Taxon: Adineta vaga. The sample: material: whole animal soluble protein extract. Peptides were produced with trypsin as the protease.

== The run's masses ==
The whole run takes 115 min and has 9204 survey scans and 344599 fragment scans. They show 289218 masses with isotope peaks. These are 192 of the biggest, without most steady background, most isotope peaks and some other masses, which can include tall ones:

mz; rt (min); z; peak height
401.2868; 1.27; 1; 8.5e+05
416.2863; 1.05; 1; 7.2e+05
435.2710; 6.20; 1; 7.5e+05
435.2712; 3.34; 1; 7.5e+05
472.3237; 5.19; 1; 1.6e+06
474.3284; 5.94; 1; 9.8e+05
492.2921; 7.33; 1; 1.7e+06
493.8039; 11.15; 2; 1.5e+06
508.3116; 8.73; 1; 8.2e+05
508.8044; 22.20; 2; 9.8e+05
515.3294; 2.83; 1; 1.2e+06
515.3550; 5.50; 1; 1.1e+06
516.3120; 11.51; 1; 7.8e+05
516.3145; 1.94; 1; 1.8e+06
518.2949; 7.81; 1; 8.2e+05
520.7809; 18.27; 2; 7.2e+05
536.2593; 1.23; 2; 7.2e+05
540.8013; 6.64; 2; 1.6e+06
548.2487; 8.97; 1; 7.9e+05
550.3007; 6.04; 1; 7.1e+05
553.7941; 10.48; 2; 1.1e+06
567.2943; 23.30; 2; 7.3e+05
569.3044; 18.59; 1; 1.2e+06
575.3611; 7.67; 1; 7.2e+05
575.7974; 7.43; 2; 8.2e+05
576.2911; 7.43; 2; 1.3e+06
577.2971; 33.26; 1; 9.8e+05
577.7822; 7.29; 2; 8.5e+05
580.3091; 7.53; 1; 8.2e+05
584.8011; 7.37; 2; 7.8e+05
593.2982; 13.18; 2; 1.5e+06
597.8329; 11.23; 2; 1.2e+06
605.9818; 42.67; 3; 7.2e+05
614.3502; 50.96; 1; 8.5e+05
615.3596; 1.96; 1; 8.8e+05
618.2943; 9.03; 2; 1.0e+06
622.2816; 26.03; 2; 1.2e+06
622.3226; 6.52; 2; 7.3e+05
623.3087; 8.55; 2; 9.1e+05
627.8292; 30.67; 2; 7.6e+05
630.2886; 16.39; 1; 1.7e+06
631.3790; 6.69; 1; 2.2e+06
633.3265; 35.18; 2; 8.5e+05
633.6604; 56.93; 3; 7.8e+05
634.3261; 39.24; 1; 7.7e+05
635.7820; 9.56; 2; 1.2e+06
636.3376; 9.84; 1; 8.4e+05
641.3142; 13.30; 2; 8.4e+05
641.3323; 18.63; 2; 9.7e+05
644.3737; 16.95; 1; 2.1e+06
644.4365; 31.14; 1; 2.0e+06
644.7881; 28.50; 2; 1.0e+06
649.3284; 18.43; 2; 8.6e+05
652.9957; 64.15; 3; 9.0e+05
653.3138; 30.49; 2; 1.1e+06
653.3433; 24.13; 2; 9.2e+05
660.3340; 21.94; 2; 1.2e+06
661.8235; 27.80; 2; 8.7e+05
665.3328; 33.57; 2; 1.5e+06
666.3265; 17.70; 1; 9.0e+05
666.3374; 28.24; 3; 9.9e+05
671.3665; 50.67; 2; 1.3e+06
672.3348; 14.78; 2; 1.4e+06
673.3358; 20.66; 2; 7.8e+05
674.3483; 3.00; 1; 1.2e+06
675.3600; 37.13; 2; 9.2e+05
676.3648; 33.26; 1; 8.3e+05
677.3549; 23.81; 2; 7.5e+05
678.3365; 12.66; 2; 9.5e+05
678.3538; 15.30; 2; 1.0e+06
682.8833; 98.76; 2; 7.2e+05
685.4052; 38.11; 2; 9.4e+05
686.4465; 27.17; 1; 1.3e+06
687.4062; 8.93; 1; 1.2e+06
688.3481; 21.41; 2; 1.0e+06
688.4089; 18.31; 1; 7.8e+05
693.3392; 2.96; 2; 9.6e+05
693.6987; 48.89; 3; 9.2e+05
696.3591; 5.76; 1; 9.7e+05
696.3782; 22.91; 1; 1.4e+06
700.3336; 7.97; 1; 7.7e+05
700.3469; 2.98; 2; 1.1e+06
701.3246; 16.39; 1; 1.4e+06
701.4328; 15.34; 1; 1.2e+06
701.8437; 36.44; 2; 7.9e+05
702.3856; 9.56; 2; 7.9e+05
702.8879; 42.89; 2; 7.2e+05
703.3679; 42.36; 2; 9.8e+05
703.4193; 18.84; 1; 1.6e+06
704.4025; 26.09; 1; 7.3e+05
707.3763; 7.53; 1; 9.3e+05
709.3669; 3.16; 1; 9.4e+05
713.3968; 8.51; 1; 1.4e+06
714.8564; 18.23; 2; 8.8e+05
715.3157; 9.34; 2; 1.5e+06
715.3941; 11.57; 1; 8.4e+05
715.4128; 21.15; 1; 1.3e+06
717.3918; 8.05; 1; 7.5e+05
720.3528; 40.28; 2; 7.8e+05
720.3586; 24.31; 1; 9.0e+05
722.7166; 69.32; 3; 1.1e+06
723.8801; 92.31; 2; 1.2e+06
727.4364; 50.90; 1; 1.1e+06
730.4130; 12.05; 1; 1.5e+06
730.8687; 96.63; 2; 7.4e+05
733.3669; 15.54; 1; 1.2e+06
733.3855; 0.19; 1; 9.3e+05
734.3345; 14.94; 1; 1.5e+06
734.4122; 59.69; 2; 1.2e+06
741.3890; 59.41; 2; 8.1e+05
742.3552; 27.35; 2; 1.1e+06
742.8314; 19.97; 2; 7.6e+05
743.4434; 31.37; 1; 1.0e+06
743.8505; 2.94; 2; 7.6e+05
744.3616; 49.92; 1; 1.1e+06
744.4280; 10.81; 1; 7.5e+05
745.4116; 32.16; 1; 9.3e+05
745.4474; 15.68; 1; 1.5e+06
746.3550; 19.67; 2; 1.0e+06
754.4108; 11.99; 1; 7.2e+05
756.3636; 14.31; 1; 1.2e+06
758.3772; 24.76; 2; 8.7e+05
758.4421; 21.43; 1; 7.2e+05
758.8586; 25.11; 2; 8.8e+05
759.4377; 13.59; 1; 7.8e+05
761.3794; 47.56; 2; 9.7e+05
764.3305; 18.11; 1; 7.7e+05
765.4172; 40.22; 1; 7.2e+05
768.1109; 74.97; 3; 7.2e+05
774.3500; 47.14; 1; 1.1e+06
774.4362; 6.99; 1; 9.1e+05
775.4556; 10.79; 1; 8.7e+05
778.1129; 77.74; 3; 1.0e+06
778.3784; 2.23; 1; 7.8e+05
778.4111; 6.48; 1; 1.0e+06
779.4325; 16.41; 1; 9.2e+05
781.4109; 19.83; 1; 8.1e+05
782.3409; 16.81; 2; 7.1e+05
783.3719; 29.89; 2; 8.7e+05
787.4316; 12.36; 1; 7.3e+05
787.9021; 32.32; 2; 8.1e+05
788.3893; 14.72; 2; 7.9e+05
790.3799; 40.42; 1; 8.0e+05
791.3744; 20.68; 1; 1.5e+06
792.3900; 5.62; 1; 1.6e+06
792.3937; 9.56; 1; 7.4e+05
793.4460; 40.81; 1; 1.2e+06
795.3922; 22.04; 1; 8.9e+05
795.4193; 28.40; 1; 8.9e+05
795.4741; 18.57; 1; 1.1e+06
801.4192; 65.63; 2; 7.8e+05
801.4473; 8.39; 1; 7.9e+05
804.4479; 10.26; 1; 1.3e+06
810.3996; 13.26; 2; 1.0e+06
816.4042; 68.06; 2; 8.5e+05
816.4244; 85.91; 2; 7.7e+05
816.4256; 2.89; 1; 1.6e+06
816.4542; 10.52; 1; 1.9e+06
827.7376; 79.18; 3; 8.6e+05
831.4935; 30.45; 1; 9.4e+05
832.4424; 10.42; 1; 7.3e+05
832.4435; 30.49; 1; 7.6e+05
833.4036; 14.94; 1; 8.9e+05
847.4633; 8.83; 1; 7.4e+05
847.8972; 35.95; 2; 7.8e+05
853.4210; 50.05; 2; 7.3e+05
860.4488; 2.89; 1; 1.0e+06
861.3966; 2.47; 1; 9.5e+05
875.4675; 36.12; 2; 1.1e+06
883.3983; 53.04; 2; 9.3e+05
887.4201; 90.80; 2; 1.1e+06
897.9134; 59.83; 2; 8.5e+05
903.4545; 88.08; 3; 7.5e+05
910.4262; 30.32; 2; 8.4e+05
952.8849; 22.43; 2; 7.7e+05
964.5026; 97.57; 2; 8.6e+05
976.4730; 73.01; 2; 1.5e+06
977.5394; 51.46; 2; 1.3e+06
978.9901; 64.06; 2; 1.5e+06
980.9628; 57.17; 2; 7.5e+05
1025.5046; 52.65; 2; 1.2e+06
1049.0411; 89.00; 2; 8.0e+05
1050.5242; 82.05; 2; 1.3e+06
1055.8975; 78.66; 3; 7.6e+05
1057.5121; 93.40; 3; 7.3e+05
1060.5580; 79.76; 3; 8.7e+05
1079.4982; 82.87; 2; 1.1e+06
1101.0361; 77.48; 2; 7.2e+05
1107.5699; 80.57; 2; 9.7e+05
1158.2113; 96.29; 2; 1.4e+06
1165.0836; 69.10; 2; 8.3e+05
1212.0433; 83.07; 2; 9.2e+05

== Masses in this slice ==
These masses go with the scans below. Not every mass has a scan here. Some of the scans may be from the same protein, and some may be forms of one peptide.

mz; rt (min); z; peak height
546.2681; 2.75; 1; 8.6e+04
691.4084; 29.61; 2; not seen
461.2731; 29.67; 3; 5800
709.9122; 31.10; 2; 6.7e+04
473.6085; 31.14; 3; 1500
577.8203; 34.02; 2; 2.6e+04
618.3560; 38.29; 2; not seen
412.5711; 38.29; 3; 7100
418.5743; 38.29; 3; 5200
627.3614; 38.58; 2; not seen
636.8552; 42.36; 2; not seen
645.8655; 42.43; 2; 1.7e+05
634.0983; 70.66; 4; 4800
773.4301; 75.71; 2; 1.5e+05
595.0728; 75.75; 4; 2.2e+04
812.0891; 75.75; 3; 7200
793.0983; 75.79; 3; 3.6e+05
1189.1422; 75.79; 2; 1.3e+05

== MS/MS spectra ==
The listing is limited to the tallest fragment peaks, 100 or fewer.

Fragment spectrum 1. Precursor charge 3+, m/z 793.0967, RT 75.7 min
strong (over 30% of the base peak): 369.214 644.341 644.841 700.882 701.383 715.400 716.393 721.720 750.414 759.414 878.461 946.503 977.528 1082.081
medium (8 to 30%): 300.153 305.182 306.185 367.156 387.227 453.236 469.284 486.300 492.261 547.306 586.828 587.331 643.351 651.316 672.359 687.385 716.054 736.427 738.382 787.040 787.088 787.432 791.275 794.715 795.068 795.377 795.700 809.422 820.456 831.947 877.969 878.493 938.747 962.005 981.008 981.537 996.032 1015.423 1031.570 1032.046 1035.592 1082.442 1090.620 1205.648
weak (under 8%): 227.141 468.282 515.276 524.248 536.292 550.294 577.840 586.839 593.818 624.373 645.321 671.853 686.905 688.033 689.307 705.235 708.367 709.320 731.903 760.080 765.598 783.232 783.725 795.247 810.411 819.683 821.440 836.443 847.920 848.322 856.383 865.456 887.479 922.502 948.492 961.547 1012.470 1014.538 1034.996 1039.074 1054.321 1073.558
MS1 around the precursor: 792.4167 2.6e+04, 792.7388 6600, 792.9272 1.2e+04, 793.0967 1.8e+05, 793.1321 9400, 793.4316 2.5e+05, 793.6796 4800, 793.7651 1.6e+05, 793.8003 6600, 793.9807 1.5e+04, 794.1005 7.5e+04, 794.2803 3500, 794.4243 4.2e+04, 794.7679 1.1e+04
Match: TLTAVHDAILHDLVYPAEITGK, almost certain, 99%
Source protein: 40S ribosomal protein S7 (EDS130_LOCUS35769, Q56J84, Adineta ricciae)
What each peak is:
715.400: y7
878.461: y8
644.841: b12++ isotope
1082.081: y20++
701.383: b13++ isotope
644.341: b12++
946.503: y17++
700.882: b13++
750.414: b14++
721.720: y20+++
977.528: y9
759.414: y21+++
369.214: b4-H2O
831.947: b15++
787.432: parent-NH3+++
787.088: parent-H2O+++
1205.648: y11
877.969: y16++
996.032: y18++
1090.620: y10
1035.592: b10
738.382: b7
305.182: y3
486.300: b5
387.227: b4
809.422: b8
586.828: b11++
820.456: y15++
1031.570: y19++
547.306: y5
922.502: b9
468.282: b5-H2O
671.853: y12++
1073.558: y20-NH3++

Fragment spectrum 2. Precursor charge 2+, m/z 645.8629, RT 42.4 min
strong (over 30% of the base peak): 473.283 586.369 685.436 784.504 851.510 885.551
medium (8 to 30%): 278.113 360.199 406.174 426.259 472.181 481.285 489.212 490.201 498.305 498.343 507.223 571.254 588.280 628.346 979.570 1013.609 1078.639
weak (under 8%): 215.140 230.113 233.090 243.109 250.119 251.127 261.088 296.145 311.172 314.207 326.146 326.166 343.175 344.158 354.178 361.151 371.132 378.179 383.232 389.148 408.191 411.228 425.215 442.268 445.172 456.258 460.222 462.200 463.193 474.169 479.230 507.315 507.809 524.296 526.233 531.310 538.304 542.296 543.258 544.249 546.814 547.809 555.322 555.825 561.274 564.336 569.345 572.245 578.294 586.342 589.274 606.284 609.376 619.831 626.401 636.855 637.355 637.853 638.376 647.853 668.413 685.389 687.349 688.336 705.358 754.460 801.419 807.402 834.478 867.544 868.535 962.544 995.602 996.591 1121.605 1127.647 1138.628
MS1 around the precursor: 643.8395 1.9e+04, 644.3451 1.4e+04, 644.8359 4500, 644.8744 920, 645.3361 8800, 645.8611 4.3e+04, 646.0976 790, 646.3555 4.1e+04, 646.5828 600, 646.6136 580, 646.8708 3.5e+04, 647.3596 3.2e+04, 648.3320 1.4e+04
Match: YNQTVVLLGQR, almost certain, 99%
Source protein: 40S ribosomal protein S7 (EDS130_LOCUS35769, Q56J84, Adineta ricciae)
What each peak is:
685.436: y6
885.551: y8
784.504: y7
586.369: y5
473.283: y4
1013.609: y9
360.199: y3
406.174: b3
489.212: b4-H2O
498.305: y9-H2O++
588.280: b5-H2O
507.223: b4
278.113: b2
996.591: y9-NH3
637.853: parent-NH3++ isotope
637.355: parent-NH3++
1127.647: y10
636.855: parent-H2O++
389.148: b3-NH3
688.336: b6-NH3
261.088: b2-NH3
326.146: NQT-H2O internal
668.413: y6-NH3
606.284: b5
456.258: y4-NH3
687.349: b6-H2O
507.315: y9++
344.158: NQT internal
705.358: b6
578.294: a5
243.109: NQ internal
569.345: y5-NH3
867.544: y8-H2O
995.602: y9-H2O
564.336: y10++
555.322: y10-H2O++
801.419: b7-NH3
230.113: QT internal
378.179: a3
343.175: y3-NH3
868.535: y8-NH3
250.119: a2

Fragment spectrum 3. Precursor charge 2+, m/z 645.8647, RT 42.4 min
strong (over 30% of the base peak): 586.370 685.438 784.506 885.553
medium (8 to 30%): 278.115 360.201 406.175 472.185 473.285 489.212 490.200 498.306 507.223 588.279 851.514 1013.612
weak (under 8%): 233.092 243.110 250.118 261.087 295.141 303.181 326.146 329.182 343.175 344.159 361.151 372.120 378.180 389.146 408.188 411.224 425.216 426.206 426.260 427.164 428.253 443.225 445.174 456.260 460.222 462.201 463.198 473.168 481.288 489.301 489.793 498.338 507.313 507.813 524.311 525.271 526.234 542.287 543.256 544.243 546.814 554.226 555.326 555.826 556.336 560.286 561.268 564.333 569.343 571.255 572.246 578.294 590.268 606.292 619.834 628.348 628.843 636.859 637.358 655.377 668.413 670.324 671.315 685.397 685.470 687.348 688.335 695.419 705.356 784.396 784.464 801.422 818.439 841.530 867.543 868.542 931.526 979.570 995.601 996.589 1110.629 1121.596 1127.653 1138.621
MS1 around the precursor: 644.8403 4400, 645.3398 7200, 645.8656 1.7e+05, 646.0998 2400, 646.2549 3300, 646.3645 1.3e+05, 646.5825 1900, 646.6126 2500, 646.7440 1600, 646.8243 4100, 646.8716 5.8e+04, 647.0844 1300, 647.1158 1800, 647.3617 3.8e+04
Same precursor as scan 2 and at about the same time. Recurring here: scan 2's y5, y6, y7, y8, y9, y9++, y10 and y10++.
Match: YNQTVVLLGQR, almost certain, 99%
Source protein: 40S ribosomal protein S7 (EDS130_LOCUS35769, Q56J84, Adineta ricciae)
What each peak is:
685.438: y6
885.553: y8
784.506: y7
586.370: y5
1013.612: y9
473.285: y4
360.201: y3
278.115: b2
406.175: b3
507.223: b4
489.212: b4-H2O
498.306: y9-H2O++
588.279: b5-H2O
490.200: b4-NH3
637.358: parent-NH3++
996.589: y9-NH3
636.859: parent-H2O++
389.146: b3-NH3
606.292: b5
326.146: NQT-H2O internal
1127.653: y10
261.087: b2-NH3
705.356: b6
688.335: b6-NH3
868.542: y8-H2O isotope
555.826: y10-NH3++
569.343: y5-NH3
995.601: y9-H2O
578.294: a5
555.326: y10-H2O++
867.543: y8-H2O
687.348: b6-H2O
378.180: a3
507.813: y9++ isotope
243.110: NQ internal
1110.629: y10-NH3
443.225: NQTV internal
507.313: y9++
564.333: y10++
250.118: a2
456.260: y4-NH3
801.422: b7-NH3
818.439: b7
344.159: NQT internal
668.413: y6-NH3
303.181: y2
931.526: b8
343.175: y3-NH3
428.253: QTVV internal
329.182: QTV internal

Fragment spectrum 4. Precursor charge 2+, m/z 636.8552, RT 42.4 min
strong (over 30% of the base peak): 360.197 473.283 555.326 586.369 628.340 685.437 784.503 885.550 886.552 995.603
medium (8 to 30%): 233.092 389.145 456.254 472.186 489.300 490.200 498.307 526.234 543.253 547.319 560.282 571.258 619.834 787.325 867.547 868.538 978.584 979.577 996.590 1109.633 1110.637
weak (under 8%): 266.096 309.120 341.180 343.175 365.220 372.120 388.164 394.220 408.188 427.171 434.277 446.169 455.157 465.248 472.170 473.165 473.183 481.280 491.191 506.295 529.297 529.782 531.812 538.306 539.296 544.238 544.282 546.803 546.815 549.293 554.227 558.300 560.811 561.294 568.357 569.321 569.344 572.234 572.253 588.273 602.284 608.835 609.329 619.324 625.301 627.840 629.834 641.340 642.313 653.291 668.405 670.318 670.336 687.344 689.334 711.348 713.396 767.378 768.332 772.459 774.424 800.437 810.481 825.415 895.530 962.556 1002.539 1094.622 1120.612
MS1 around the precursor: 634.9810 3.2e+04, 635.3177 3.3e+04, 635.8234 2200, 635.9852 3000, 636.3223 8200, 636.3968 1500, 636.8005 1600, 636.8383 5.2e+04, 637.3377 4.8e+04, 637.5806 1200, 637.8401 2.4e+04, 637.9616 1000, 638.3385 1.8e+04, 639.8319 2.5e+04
Against scan 2, the neutral mass is about 18.02 Da lighter. Shared peaks include scan 2's y3, y4, y5, y6 and y7. Moved by the same mass, divided by the ion's charge: that scan's b5 to 588.273, b6 to 687.344, y8 to 867.547, y9 to 995.603, y9++ to 498.307.
Match: YNQT[-18.0106]VVLLGQR, highly likely, 85%
Source protein: 40S ribosomal protein S7 (EDS130_LOCUS35769, Q56J84, Adineta ricciae)
What each peak is:
685.437: y6
586.369: y5
628.340: parent-NH3++
784.503: y7
995.603: y9
360.197: y3
473.283: y4
555.326: y10++
389.145: b3-NH3
489.300: y9-H2O++
867.547: y8
472.186: b4-NH3
571.258: b5-NH3
1110.637: y10 isotope
456.254: y4-NH3
498.307: y9++
978.584: y9-NH3
560.282: a5
1109.633: y10
668.405: y6-NH3
687.344: b6
670.318: b6-NH3
800.437: b7
434.277: y8++
343.175: y3-NH3
569.344: y5-NH3
588.273: b5
627.840: parent-H2O++
388.164: b3-H2O
546.815: y10-NH3++

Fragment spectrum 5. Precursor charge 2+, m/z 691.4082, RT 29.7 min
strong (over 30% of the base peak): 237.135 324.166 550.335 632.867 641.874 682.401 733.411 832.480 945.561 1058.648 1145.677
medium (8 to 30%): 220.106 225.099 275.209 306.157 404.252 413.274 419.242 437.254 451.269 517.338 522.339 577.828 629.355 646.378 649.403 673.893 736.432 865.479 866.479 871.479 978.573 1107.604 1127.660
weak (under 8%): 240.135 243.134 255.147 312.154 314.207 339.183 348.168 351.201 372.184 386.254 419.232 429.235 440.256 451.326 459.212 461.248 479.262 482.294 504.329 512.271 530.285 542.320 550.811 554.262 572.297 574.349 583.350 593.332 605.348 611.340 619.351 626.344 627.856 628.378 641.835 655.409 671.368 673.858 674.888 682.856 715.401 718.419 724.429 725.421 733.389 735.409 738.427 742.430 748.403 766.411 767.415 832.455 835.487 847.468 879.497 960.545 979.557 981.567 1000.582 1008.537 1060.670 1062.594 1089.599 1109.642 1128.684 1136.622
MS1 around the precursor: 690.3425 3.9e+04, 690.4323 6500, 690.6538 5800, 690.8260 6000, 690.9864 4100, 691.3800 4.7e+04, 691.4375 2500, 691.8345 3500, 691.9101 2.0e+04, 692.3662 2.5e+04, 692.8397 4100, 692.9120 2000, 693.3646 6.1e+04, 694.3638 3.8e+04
Match: VHSLLVSELEKK, almost certain, 99%
Source protein: 40S ribosomal protein S7 (EDS130_LOCUS35769, Q56J84, Adineta ricciae)
What each peak is:
641.874: y11++
1145.677: y10
682.401: parent-H2O++
832.480: y7
632.867: y11-H2O++
733.411: y6
945.561: y8
550.335: b5
1058.648: y9
324.166: b3
237.135: b2
649.403: b6
419.242: b4-H2O
629.355: y5-NH3
517.338: y4
404.252: y3
306.157: b3-H2O
451.269: HSLL internal
437.254: b4
646.378: y5
1107.604: b10
1127.660: y10-H2O
413.274: SLLV internal
865.479: b8
275.209: y2
225.099: HS internal
736.432: b7
978.573: b9
522.339: a5
314.207: SLL internal
459.212: SELE internal
429.235: LVSE internal
718.419: b7-H2O
847.468: b8-H2O
1089.599: b10-H2O
715.401: y6-H2O
960.545: b9-H2O
243.134: EL internal

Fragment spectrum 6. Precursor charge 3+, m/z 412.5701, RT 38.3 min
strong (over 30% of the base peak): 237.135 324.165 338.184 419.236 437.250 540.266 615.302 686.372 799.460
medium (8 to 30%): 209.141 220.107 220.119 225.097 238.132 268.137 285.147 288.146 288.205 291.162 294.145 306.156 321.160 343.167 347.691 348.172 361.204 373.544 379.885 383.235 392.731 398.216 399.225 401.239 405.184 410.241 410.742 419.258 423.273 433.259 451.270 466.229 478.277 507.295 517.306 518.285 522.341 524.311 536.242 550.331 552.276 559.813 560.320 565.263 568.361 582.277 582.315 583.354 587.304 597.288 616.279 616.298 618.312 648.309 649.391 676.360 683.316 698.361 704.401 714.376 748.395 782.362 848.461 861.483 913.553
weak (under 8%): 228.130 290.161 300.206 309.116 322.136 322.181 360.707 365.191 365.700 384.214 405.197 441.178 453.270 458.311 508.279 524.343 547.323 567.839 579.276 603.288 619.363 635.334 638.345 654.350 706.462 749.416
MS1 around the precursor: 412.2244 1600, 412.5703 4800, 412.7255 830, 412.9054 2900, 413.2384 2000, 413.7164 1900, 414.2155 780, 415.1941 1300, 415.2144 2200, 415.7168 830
Against scan 5, this peptide measures about 146.11 Da lighter. Shared peaks include that scan's b2, b3, b4, b5 and b6. Moved by the same mass: scan 5's y6 to 587.304 (y5 here), y7 to 686.372 (y6 here), y8 to 799.460 (y7 here).
Match: VHSLLVS[-18.0106]ELEK, more likely than not, 75%; else VHSLLVSELE[-18.0106]K, less likely, 10%; else VHSLLVSE[-18.0106]LEK, less likely, 5%
Source protein: 40S ribosomal protein S7 (EDS130_LOCUS35769, Q56J84, Adineta ricciae)
What each peak is (best match):
686.372: y6
799.460: y7
237.135: b2
338.184: HSL internal
419.236: b4-H2O
437.250: b4
324.165: b3
550.331: b5
587.304: y5
285.147: y5-H2O++
209.141: a2
522.341: a5
306.156: b3-H2O
560.320: y10-H2O++ isotope
518.285: y4
649.391: b6
559.813: y10-H2O++

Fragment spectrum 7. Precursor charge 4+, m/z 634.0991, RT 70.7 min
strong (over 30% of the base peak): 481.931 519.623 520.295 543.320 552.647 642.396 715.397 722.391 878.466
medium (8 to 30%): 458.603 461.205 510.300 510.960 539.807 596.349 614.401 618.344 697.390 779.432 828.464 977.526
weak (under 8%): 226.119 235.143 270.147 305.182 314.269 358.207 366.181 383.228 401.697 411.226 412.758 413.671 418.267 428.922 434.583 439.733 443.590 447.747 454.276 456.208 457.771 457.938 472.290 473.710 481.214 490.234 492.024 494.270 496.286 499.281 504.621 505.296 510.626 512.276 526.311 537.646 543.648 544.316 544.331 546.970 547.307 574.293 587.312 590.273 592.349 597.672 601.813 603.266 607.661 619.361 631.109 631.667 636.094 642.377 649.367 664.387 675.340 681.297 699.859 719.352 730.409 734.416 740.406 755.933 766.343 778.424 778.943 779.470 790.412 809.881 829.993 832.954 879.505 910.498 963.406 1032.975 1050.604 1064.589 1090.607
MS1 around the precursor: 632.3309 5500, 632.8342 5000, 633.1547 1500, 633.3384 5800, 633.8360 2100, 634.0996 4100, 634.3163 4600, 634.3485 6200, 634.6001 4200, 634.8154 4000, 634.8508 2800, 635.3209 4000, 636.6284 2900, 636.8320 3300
Relative to scan 1, the neutral mass is about 156.10 Da heavier. Recurring here: that scan's y3, y5, y7, y8, y9 and y10. Shifted by that mass, divided by the ion's charge: that scan's b4 to 543.320 (b5 here), b5 to 642.396 (b6 here), b12++ to 722.391 (b13++ here), b13++ to 778.943 (b14++ here), b14++ to 828.464 (b15++ here).
Match: RTLTAVHDAILHDLVYPAEITGK, almost certain, 99%
Source protein: 40S ribosomal protein S7 (EDS130_LOCUS35769, Q56J84, Adineta ricciae)
What each peak is:
715.397: y7
481.931: b13+++
722.391: b13++
878.466: y8
519.623: b14+++
552.647: b15+++
642.396: b6
543.320: b5
828.464: b15++
596.349: b11++
539.807: b10++
977.526: y9
618.344: y6
614.401: a6
697.390: y7-H2O
461.205: YPAE internal
443.590: b12+++
547.307: y5
512.276: PAEIT internal
411.226: PAEI internal
1090.607: y10
447.747: b8++
358.207: y7++
472.290: b4
454.276: b4-H2O
366.181: LHD internal
305.182: y3
778.943: b14++
418.267: y4
439.733: y8++

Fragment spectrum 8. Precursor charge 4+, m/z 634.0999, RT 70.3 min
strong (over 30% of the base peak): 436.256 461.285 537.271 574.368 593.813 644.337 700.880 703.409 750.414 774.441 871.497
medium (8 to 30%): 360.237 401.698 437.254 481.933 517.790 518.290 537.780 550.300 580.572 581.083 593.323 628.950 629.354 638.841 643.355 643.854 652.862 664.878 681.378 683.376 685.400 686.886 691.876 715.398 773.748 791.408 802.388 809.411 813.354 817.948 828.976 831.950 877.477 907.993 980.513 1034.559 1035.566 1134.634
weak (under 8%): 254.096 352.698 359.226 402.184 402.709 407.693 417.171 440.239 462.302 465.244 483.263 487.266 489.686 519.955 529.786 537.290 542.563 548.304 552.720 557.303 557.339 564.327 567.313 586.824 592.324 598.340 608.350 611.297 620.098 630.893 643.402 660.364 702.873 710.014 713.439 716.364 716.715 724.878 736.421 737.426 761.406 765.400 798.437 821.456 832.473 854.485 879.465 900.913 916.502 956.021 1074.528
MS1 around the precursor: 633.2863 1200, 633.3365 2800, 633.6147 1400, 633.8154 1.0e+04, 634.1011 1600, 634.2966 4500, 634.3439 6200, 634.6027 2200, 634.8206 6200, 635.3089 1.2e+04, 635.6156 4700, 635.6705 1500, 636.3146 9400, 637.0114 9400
Against scan 1, the neutral mass is about 156.10 Da heavier. The peaks in common include that scan's b8, b11++, b12++, b13++, b14++ and b15++. Shifted by that mass, divided by the ion's charge: scan 1's y3 to 461.285 (y4 here), y5 to 703.409 (y6 here), y7 to 871.497 (y8 here), y8 to 1034.559 (y9 here), y16++ to 956.021 (y17++ here).
Match: TLTAVHDAILHDLVYPAEITGKR, almost certain, 99%
Source protein: 40S ribosomal protein S7 (EDS130_LOCUS35769, Q56J84, Adineta ricciae)
What each peak is:
871.497: y8
703.409: y6
750.414: b14++
461.285: y4
574.368: y5
700.880: b13++
774.441: y7
644.337: b12++
436.256: y8++
360.237: y3
831.950: b15++
1035.566: b10
518.290: b10++
1034.559: y9
517.790: y9++
773.748: y21+++
809.411: b8
683.376: y18+++
685.400: y6-H2O
681.378: y12++
691.876: b13-H2O++
791.408: b8-H2O
980.513: b18++
956.021: y17++
465.244: HDLV internal
567.313: y10++
557.339: y5-NH3
854.485: y8-NH3
586.824: b11++

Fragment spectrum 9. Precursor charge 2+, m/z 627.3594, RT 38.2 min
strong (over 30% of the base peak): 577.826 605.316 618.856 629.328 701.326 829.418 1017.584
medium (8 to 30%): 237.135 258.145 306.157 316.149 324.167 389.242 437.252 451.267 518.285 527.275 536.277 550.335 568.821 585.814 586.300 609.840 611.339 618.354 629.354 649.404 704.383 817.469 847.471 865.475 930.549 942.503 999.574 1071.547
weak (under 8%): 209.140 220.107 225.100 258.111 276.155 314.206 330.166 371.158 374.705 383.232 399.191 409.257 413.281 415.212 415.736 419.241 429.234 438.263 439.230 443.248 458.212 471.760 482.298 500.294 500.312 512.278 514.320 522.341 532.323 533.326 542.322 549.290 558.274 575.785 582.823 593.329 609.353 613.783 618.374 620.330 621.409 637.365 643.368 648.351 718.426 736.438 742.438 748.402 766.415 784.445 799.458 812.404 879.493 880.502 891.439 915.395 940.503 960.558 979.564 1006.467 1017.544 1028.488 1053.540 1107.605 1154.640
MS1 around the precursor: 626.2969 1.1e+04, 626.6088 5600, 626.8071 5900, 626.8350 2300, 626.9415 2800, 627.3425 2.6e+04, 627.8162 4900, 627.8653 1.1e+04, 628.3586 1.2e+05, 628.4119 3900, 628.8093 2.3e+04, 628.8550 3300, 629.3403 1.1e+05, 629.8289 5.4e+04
Compared with scan 5, this peptide measures about 128.10 Da lighter. Recurring here: that scan's b2, b3, b4, b5, b6, b7, b8 and b10. Moved by the same mass: that scan's y3 to 276.155 (y2 here), y4 to 389.242 (y3 here), y5 to 518.285 (y4 here), y6 to 605.316 (y5 here), y7 to 704.383 (y6 here).
Match: VHSLLVSELEK, almost certain, 99%
Source protein: 40S ribosomal protein S7 (EDS130_LOCUS35769, Q56J84, Adineta ricciae)
What each peak is:
1017.584: y9
577.826: y10++
605.316: y5
618.856: parent-H2O++ isotope
817.469: y7
618.354: parent-H2O++
568.821: y10-H2O++
930.549: y8
704.383: y6
324.167: b3
550.335: b5
237.135: b2
389.242: y3
649.404: b6
316.149: VSE internal
865.475: b8
437.252: b4
518.285: y4
306.157: b3-H2O
847.471: b8-H2O
999.574: y9-H2O
451.267: HSLL internal
258.145: y2-H2O
419.241: b4-H2O
429.234: LVSE internal
718.426: b7-H2O
1107.605: b10
276.155: y2
736.438: b7
314.206: SLL internal
621.409: a6
522.341: a5
799.458: y7-H2O
209.140: a2
225.100: HS internal
330.166: SEL internal
532.323: b5-H2O
1154.640: y10
409.257: a4
500.294: y9-H2O++
960.558: b9-H2O

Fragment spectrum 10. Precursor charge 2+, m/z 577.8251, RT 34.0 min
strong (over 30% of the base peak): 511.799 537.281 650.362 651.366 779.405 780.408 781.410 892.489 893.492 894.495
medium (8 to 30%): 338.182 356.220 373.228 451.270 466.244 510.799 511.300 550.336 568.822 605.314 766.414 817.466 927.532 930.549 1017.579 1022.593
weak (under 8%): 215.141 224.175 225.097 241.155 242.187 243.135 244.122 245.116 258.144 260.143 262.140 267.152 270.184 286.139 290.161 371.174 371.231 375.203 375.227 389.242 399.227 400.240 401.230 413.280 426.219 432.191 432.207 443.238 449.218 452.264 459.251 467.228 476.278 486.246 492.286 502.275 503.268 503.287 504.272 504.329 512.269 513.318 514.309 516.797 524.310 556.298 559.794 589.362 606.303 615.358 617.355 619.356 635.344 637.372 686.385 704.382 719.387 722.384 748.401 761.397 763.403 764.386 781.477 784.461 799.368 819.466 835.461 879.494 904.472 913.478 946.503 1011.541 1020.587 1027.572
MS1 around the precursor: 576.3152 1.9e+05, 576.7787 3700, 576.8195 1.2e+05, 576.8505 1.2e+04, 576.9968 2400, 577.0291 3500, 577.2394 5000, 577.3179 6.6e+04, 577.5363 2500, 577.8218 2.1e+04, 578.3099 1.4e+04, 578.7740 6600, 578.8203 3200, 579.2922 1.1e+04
Against scan 9, this peptide measures about 99.07 Da lighter. Shared peaks include scan 9's y3, y5, y6, y7, y8 and y9. Moved by the same mass: that scan's b3 to 225.097 (b2 here), b4 to 338.182 (b3 here), b5 to 451.270 (b4 here), b6 to 550.336 (b5 here), b7 to 637.372 (b6 here).
Match: HSLLVSELEK, almost certain, 99%
Source protein: 40S ribosomal protein S7 (EDS130_LOCUS35769, Q56J84, Adineta ricciae)
What each peak is:
568.822: parent-H2O++
1017.579: y9
930.549: y8
451.270: b4
338.182: b3
605.314: y5
550.336: b5
817.466: y7
766.414: b7
637.372: b6
748.401: b7-H2O
879.494: b8
258.144: y2-H2O
704.382: y6
389.242: y3
225.097: b2
619.356: b6-H2O
371.231: y3-H2O

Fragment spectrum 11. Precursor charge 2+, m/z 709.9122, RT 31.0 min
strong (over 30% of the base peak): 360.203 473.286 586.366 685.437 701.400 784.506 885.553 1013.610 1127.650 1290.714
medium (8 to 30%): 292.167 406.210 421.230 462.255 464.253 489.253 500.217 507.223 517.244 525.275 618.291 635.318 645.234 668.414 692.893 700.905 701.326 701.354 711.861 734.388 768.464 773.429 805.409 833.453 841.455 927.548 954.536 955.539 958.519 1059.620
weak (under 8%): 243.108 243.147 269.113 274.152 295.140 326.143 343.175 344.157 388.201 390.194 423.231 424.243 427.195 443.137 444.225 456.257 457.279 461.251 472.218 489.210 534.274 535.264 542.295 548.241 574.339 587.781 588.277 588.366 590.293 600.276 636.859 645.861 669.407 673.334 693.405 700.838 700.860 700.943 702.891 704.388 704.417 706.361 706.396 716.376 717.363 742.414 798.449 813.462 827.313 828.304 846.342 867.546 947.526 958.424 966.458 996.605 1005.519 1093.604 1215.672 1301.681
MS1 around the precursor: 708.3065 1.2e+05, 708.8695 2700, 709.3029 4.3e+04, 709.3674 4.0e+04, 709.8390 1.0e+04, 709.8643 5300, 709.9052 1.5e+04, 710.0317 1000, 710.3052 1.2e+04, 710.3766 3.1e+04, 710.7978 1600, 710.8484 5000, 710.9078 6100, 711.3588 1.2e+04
Compared with scan 3, this peptide measures about 128.10 Da heavier. Recurring here: scan 3's y3, y4, y5, y6, y7, y8, y9 and y10. Moved by the same mass: that scan's b2 to 406.210 (b3 here), b3 to 534.274 (b4 here), b4 to 635.318 (b5 here), b5 to 734.388 (b6 here), b6 to 833.453 (b7 here).
Match: KYNQTVVLLGQR, almost certain, 99%
Source protein: 40S ribosomal protein S7 (EDS130_LOCUS35769, Q56J84, Adineta ricciae)
What each peak is:
885.553: y8
701.400: parent-NH3++
784.506: y7
685.437: y6
1127.650: y10
586.366: y5
360.203: y3
473.286: y4
1013.610: y9
1290.714: y11
700.905: parent-H2O++
406.210: b3
734.388: b6
833.453: b7
292.167: b2
517.244: b4-NH3
618.291: b5-NH3
1059.620: b9
635.318: b5
668.414: y6-NH3
507.223: YNQT internal
456.257: y4-NH3
645.861: y11++
388.201: b3-H2O
343.175: y3-NH3
274.152: b2-H2O
344.157: NQT internal
717.363: b6-NH3
534.274: b4
716.376: b6-H2O
867.546: y8-H2O
636.859: y11-H2O++
243.108: NQ internal

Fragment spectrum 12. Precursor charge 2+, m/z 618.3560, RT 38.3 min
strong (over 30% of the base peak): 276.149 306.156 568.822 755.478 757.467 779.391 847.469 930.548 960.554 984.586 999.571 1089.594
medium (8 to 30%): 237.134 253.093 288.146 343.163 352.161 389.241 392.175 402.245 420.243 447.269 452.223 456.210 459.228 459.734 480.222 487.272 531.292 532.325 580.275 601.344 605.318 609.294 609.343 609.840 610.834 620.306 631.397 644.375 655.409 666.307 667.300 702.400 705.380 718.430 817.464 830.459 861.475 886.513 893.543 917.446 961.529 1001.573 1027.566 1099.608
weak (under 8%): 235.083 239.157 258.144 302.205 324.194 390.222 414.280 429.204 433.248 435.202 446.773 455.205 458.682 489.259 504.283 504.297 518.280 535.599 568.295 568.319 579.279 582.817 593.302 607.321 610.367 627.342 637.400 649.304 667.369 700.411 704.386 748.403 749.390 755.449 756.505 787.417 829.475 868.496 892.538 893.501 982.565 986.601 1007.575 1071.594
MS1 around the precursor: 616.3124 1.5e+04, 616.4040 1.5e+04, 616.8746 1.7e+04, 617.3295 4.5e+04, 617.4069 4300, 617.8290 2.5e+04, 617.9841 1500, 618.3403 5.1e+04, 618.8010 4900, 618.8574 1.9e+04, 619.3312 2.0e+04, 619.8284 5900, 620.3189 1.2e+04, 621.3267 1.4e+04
Compared with scan 9, the neutral mass is about 18.01 Da lighter. Recurring here: that scan's b2, y3, y4, y5, y6, y7 and y8. Shifted by that mass: scan 9's b3 to 306.156, b5 to 532.325, b6 to 631.397, b7 to 718.430, b8 to 847.469.
Match: VHS[-18.0106]LLVSELEK, highly likely, 90%
Source protein: 40S ribosomal protein S7 (EDS130_LOCUS35769, Q56J84, Adineta ricciae)
What each peak is:
847.469: b8
930.548: y8
568.822: y10++
999.571: y9
306.156: b3
960.554: b9
1089.594: b10
631.397: b6
532.325: b5
288.146: b3-H2O
237.134: b2
605.318: y5
718.430: b7
817.464: y7
609.840: parent-NH3++
609.343: parent-H2O++
389.241: y3
518.280: y4
258.144: y2-H2O
704.386: y6
1071.594: b10-H2O
700.411: b7-H2O
982.565: y9-NH3

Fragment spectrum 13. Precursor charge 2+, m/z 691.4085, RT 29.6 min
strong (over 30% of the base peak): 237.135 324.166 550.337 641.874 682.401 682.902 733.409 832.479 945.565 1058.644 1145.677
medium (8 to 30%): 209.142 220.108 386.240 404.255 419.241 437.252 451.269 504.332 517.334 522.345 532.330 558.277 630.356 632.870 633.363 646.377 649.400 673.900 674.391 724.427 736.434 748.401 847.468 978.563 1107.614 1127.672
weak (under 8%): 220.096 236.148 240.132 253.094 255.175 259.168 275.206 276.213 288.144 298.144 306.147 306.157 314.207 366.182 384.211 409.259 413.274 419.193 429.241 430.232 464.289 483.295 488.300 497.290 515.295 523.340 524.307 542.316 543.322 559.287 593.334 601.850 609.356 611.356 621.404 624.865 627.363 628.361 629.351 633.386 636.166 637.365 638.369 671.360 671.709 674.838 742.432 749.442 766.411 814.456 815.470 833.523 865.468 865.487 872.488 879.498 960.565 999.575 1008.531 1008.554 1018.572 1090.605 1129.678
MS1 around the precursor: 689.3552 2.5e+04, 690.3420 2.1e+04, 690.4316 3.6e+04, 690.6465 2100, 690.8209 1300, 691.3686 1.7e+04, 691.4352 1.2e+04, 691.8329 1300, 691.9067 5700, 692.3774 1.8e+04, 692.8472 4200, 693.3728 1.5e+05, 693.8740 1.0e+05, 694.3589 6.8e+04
Same precursor as scan 5 and at about the same time. Recurring here: that scan's y4, y5, y6, y7, y8, y9, y10 and y11++.
Match: VHSLLVSELEKK, almost certain, 99%
Source protein: 40S ribosomal protein S7 (EDS130_LOCUS35769, Q56J84, Adineta ricciae)
What each peak is:
1145.677: y10
641.874: y11++
682.902: parent-NH3++
832.479: y7
945.565: y8
682.401: parent-H2O++
733.409: y6
550.337: b5
237.135: b2
324.166: b3
1058.644: y9
632.870: y11-H2O++
437.252: b4
649.400: b6
419.241: b4-H2O
517.334: y4
451.269: HSLL internal
1127.672: y10-H2O
404.255: y3
847.468: b8-H2O
633.363: y11-NH3++
646.377: y5
386.240: y3-H2O
532.330: b5-H2O
1107.614: b10
209.142: a2
736.434: b7
978.563: b9
314.207: SLL internal
275.206: y2
865.487: b8
413.274: SLLV internal
960.565: b9-H2O
409.259: a4
629.351: y5-NH3
628.361: y5-H2O
609.356: b11-H2O++
306.157: b3-H2O
814.456: y7-H2O

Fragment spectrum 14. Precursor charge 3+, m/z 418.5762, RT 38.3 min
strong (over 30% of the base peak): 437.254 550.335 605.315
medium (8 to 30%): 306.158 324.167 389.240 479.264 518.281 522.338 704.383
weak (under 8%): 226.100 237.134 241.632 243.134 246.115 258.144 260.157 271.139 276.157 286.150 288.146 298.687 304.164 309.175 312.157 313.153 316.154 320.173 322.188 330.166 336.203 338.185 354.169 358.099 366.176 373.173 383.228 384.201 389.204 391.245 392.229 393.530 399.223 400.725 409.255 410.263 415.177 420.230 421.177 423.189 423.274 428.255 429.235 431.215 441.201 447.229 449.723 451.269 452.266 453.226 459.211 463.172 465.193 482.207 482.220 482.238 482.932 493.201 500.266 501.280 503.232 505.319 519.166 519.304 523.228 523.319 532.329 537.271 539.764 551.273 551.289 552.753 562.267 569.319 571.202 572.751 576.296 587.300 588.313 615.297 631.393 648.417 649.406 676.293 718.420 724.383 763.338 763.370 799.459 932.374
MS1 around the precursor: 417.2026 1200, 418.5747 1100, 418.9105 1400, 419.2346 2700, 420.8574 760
The same neutral mass as scan 9, at another charge and at about the same time. Shared peaks include scan 9's b4, b5, b6, y2, y3, y4, y5 and y6.
Match: VHSLLVSELEK, almost certain, 99%
Source protein: 40S ribosomal protein S7 (EDS130_LOCUS35769, Q56J84, Adineta ricciae)
What each peak is:
605.315: y5
550.335: b5
437.254: b4
324.167: b3
522.338: a5
704.383: y6
518.281: y4
389.240: y3
306.158: b3-H2O
330.166: SEL internal
237.134: b2
258.144: y2-H2O
312.157: SEL-H2O internal
451.269: HSLL internal
243.134: EL internal
409.255: a4
649.406: b6
500.266: y4-H2O
338.185: HSL internal
459.211: SELE internal
429.235: LVSE internal
532.329: b5-H2O
320.173: HSL-H2O internal
718.420: b7-H2O
631.393: b6-H2O
276.157: y2
799.459: y7-H2O
569.319: y10-NH3++
400.725: y7-NH3++
587.300: y5-H2O

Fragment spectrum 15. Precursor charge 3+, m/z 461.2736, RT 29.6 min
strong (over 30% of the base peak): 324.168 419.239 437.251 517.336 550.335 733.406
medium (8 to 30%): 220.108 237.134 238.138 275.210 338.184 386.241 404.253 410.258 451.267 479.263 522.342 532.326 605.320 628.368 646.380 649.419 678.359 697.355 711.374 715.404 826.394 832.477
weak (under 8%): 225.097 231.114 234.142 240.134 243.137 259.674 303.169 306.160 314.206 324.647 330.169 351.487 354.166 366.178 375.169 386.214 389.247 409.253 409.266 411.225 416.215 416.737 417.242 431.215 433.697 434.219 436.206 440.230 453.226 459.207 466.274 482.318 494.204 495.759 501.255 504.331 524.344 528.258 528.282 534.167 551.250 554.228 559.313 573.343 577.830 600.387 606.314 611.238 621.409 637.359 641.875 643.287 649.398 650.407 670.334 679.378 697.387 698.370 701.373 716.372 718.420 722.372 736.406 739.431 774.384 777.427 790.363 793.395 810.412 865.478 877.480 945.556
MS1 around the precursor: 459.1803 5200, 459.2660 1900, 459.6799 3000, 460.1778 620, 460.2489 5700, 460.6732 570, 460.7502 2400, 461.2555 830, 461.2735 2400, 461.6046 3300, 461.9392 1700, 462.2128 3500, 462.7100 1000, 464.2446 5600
The same neutral mass as scan 5, in a different charge state and at about the same time. The peaks in common include that scan's y2, y3, y4, y5, y6, y7, y8 and y11++.
Match: VHSLLVSELEKK, almost certain, 99%
Source protein: 40S ribosomal protein S7 (EDS130_LOCUS35769, Q56J84, Adineta ricciae)
What each peak is:
733.406: y6
550.335: b5
517.336: y4
437.251: b4
419.239: b4-H2O
324.168: b3
646.380: y5
451.267: HSLL internal
832.477: y7
386.241: y3-H2O
404.253: y3
338.184: HSL internal
628.368: y5-H2O
715.404: y6-H2O
522.342: a5
237.134: b2
275.210: y2
532.326: b5-H2O
945.556: y8
416.737: y7++
417.242: y7++ isotope
649.398: b6
225.097: HS internal
621.409: a6
314.206: SLL internal
865.478: b8
573.343: y10++
409.253: a4
716.372: y6-NH3
306.160: b3-H2O
718.420: b7-H2O
330.169: SEL internal
459.207: SELE internal
641.875: y11++

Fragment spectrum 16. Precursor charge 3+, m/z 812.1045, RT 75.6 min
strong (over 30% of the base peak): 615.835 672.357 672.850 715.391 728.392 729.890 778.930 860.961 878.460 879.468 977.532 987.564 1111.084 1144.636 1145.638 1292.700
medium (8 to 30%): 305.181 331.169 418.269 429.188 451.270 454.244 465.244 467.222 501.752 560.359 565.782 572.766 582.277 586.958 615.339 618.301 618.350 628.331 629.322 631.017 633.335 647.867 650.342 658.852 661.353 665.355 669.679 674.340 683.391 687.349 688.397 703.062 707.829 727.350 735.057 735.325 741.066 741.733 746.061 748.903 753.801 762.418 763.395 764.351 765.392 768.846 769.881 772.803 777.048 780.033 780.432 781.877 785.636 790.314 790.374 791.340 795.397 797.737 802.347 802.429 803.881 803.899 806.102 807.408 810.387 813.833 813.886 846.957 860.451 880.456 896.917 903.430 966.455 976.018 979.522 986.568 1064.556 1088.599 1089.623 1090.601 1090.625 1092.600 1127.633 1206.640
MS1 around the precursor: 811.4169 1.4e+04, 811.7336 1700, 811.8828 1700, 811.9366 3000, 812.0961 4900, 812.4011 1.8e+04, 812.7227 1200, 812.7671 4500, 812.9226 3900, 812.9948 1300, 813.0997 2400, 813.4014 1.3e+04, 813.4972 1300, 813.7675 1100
Compared with scan 1, the neutral mass is about 57.02 Da heavier. The peaks in common include scan 1's y3, y7, y8, y9 and y10. Shifted by that mass, divided by the ion's charge: scan 1's b7 to 795.397, b9 to 979.522, b10 to 1092.600, b11++ to 615.339, b12++ to 672.850.
Match: TLTAVH[+57.0215]DAILHDLVYPAEITGK, about even, 50%; else TLTAVHD[+57.0215]AILHDLVYPAEITGK, less likely, 15%; else [+57.0215]-TLTAVHDAILHDLVYPAEITGK, less likely, 5%
Source protein: 40S ribosomal protein S7 (EDS130_LOCUS35769, Q56J84, Adineta ricciae), if the peptide is right
What each peak is (best match):
672.850: b12++
715.391: y7
778.930: b14++
878.460: y8
728.392: y13++
977.532: y9
615.835: b11++ isotope
1092.600: b10
979.522: b9
860.451: b15++
615.339: b11++
795.397: b7
806.102: parent-H2O+++
418.269: y4
618.350: y6
465.244: HDLV internal
305.181: y3
1090.625: y10

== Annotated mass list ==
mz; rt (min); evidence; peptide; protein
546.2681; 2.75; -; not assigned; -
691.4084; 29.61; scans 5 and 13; VHSLLVSELEKK; 40S ribosomal protein S7 (Q56J84)
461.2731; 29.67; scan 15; VHSLLVSELEKK; 40S ribosomal protein S7 (Q56J84)
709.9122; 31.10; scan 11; KYNQTVVLLGQR; 40S ribosomal protein S7 (Q56J84)
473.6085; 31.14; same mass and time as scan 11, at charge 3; KYNQTVVLLGQR; 40S ribosomal protein S7 (Q56J84)
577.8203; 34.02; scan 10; HSLLVSELEK; 40S ribosomal protein S7 (Q56J84)
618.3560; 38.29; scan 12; VHS[-18.0106]LLVSELEK; 40S ribosomal protein S7 (Q56J84)
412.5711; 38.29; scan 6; VHSLLVS[-18.0106]ELEK (site uncertain); 40S ribosomal protein S7 (Q56J84)
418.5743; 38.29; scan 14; VHSLLVSELEK; 40S ribosomal protein S7 (Q56J84)
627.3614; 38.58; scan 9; VHSLLVSELEK; 40S ribosomal protein S7 (Q56J84)
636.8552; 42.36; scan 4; YNQT[-18.0106]VVLLGQR; 40S ribosomal protein S7 (Q56J84)
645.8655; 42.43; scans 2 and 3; YNQTVVLLGQR; 40S ribosomal protein S7 (Q56J84)
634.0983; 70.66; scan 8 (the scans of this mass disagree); TLTAVHDAILHDLVYPAEITGKR; 40S ribosomal protein S7 (Q56J84)
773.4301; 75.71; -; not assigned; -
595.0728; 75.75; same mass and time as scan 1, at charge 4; TLTAVHDAILHDLVYPAEITGK; 40S ribosomal protein S7 (Q56J84)
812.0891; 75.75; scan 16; TLTAVH[+57.0215]DAILHDLVYPAEITGK (uncertain); 40S ribosomal protein S7 (Q56J84), if the peptide is right
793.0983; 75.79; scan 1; TLTAVHDAILHDLVYPAEITGK; 40S ribosomal protein S7 (Q56J84)
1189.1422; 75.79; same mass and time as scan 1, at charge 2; TLTAVHDAILHDLVYPAEITGK; 40S ribosomal protein S7 (Q56J84)

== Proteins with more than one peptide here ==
- Scans 1, 2, 3, 4, 5, 6, 7, 8, 9, 10, 11, 12, 13, 14 and 15: 8 peptides of 40S ribosomal protein S7 (EDS130_LOCUS35769, Q56J84, Adineta ricciae). These scans cover residues 74-96 and 118-141 of its 192 residues. Scan 16 may belong here too.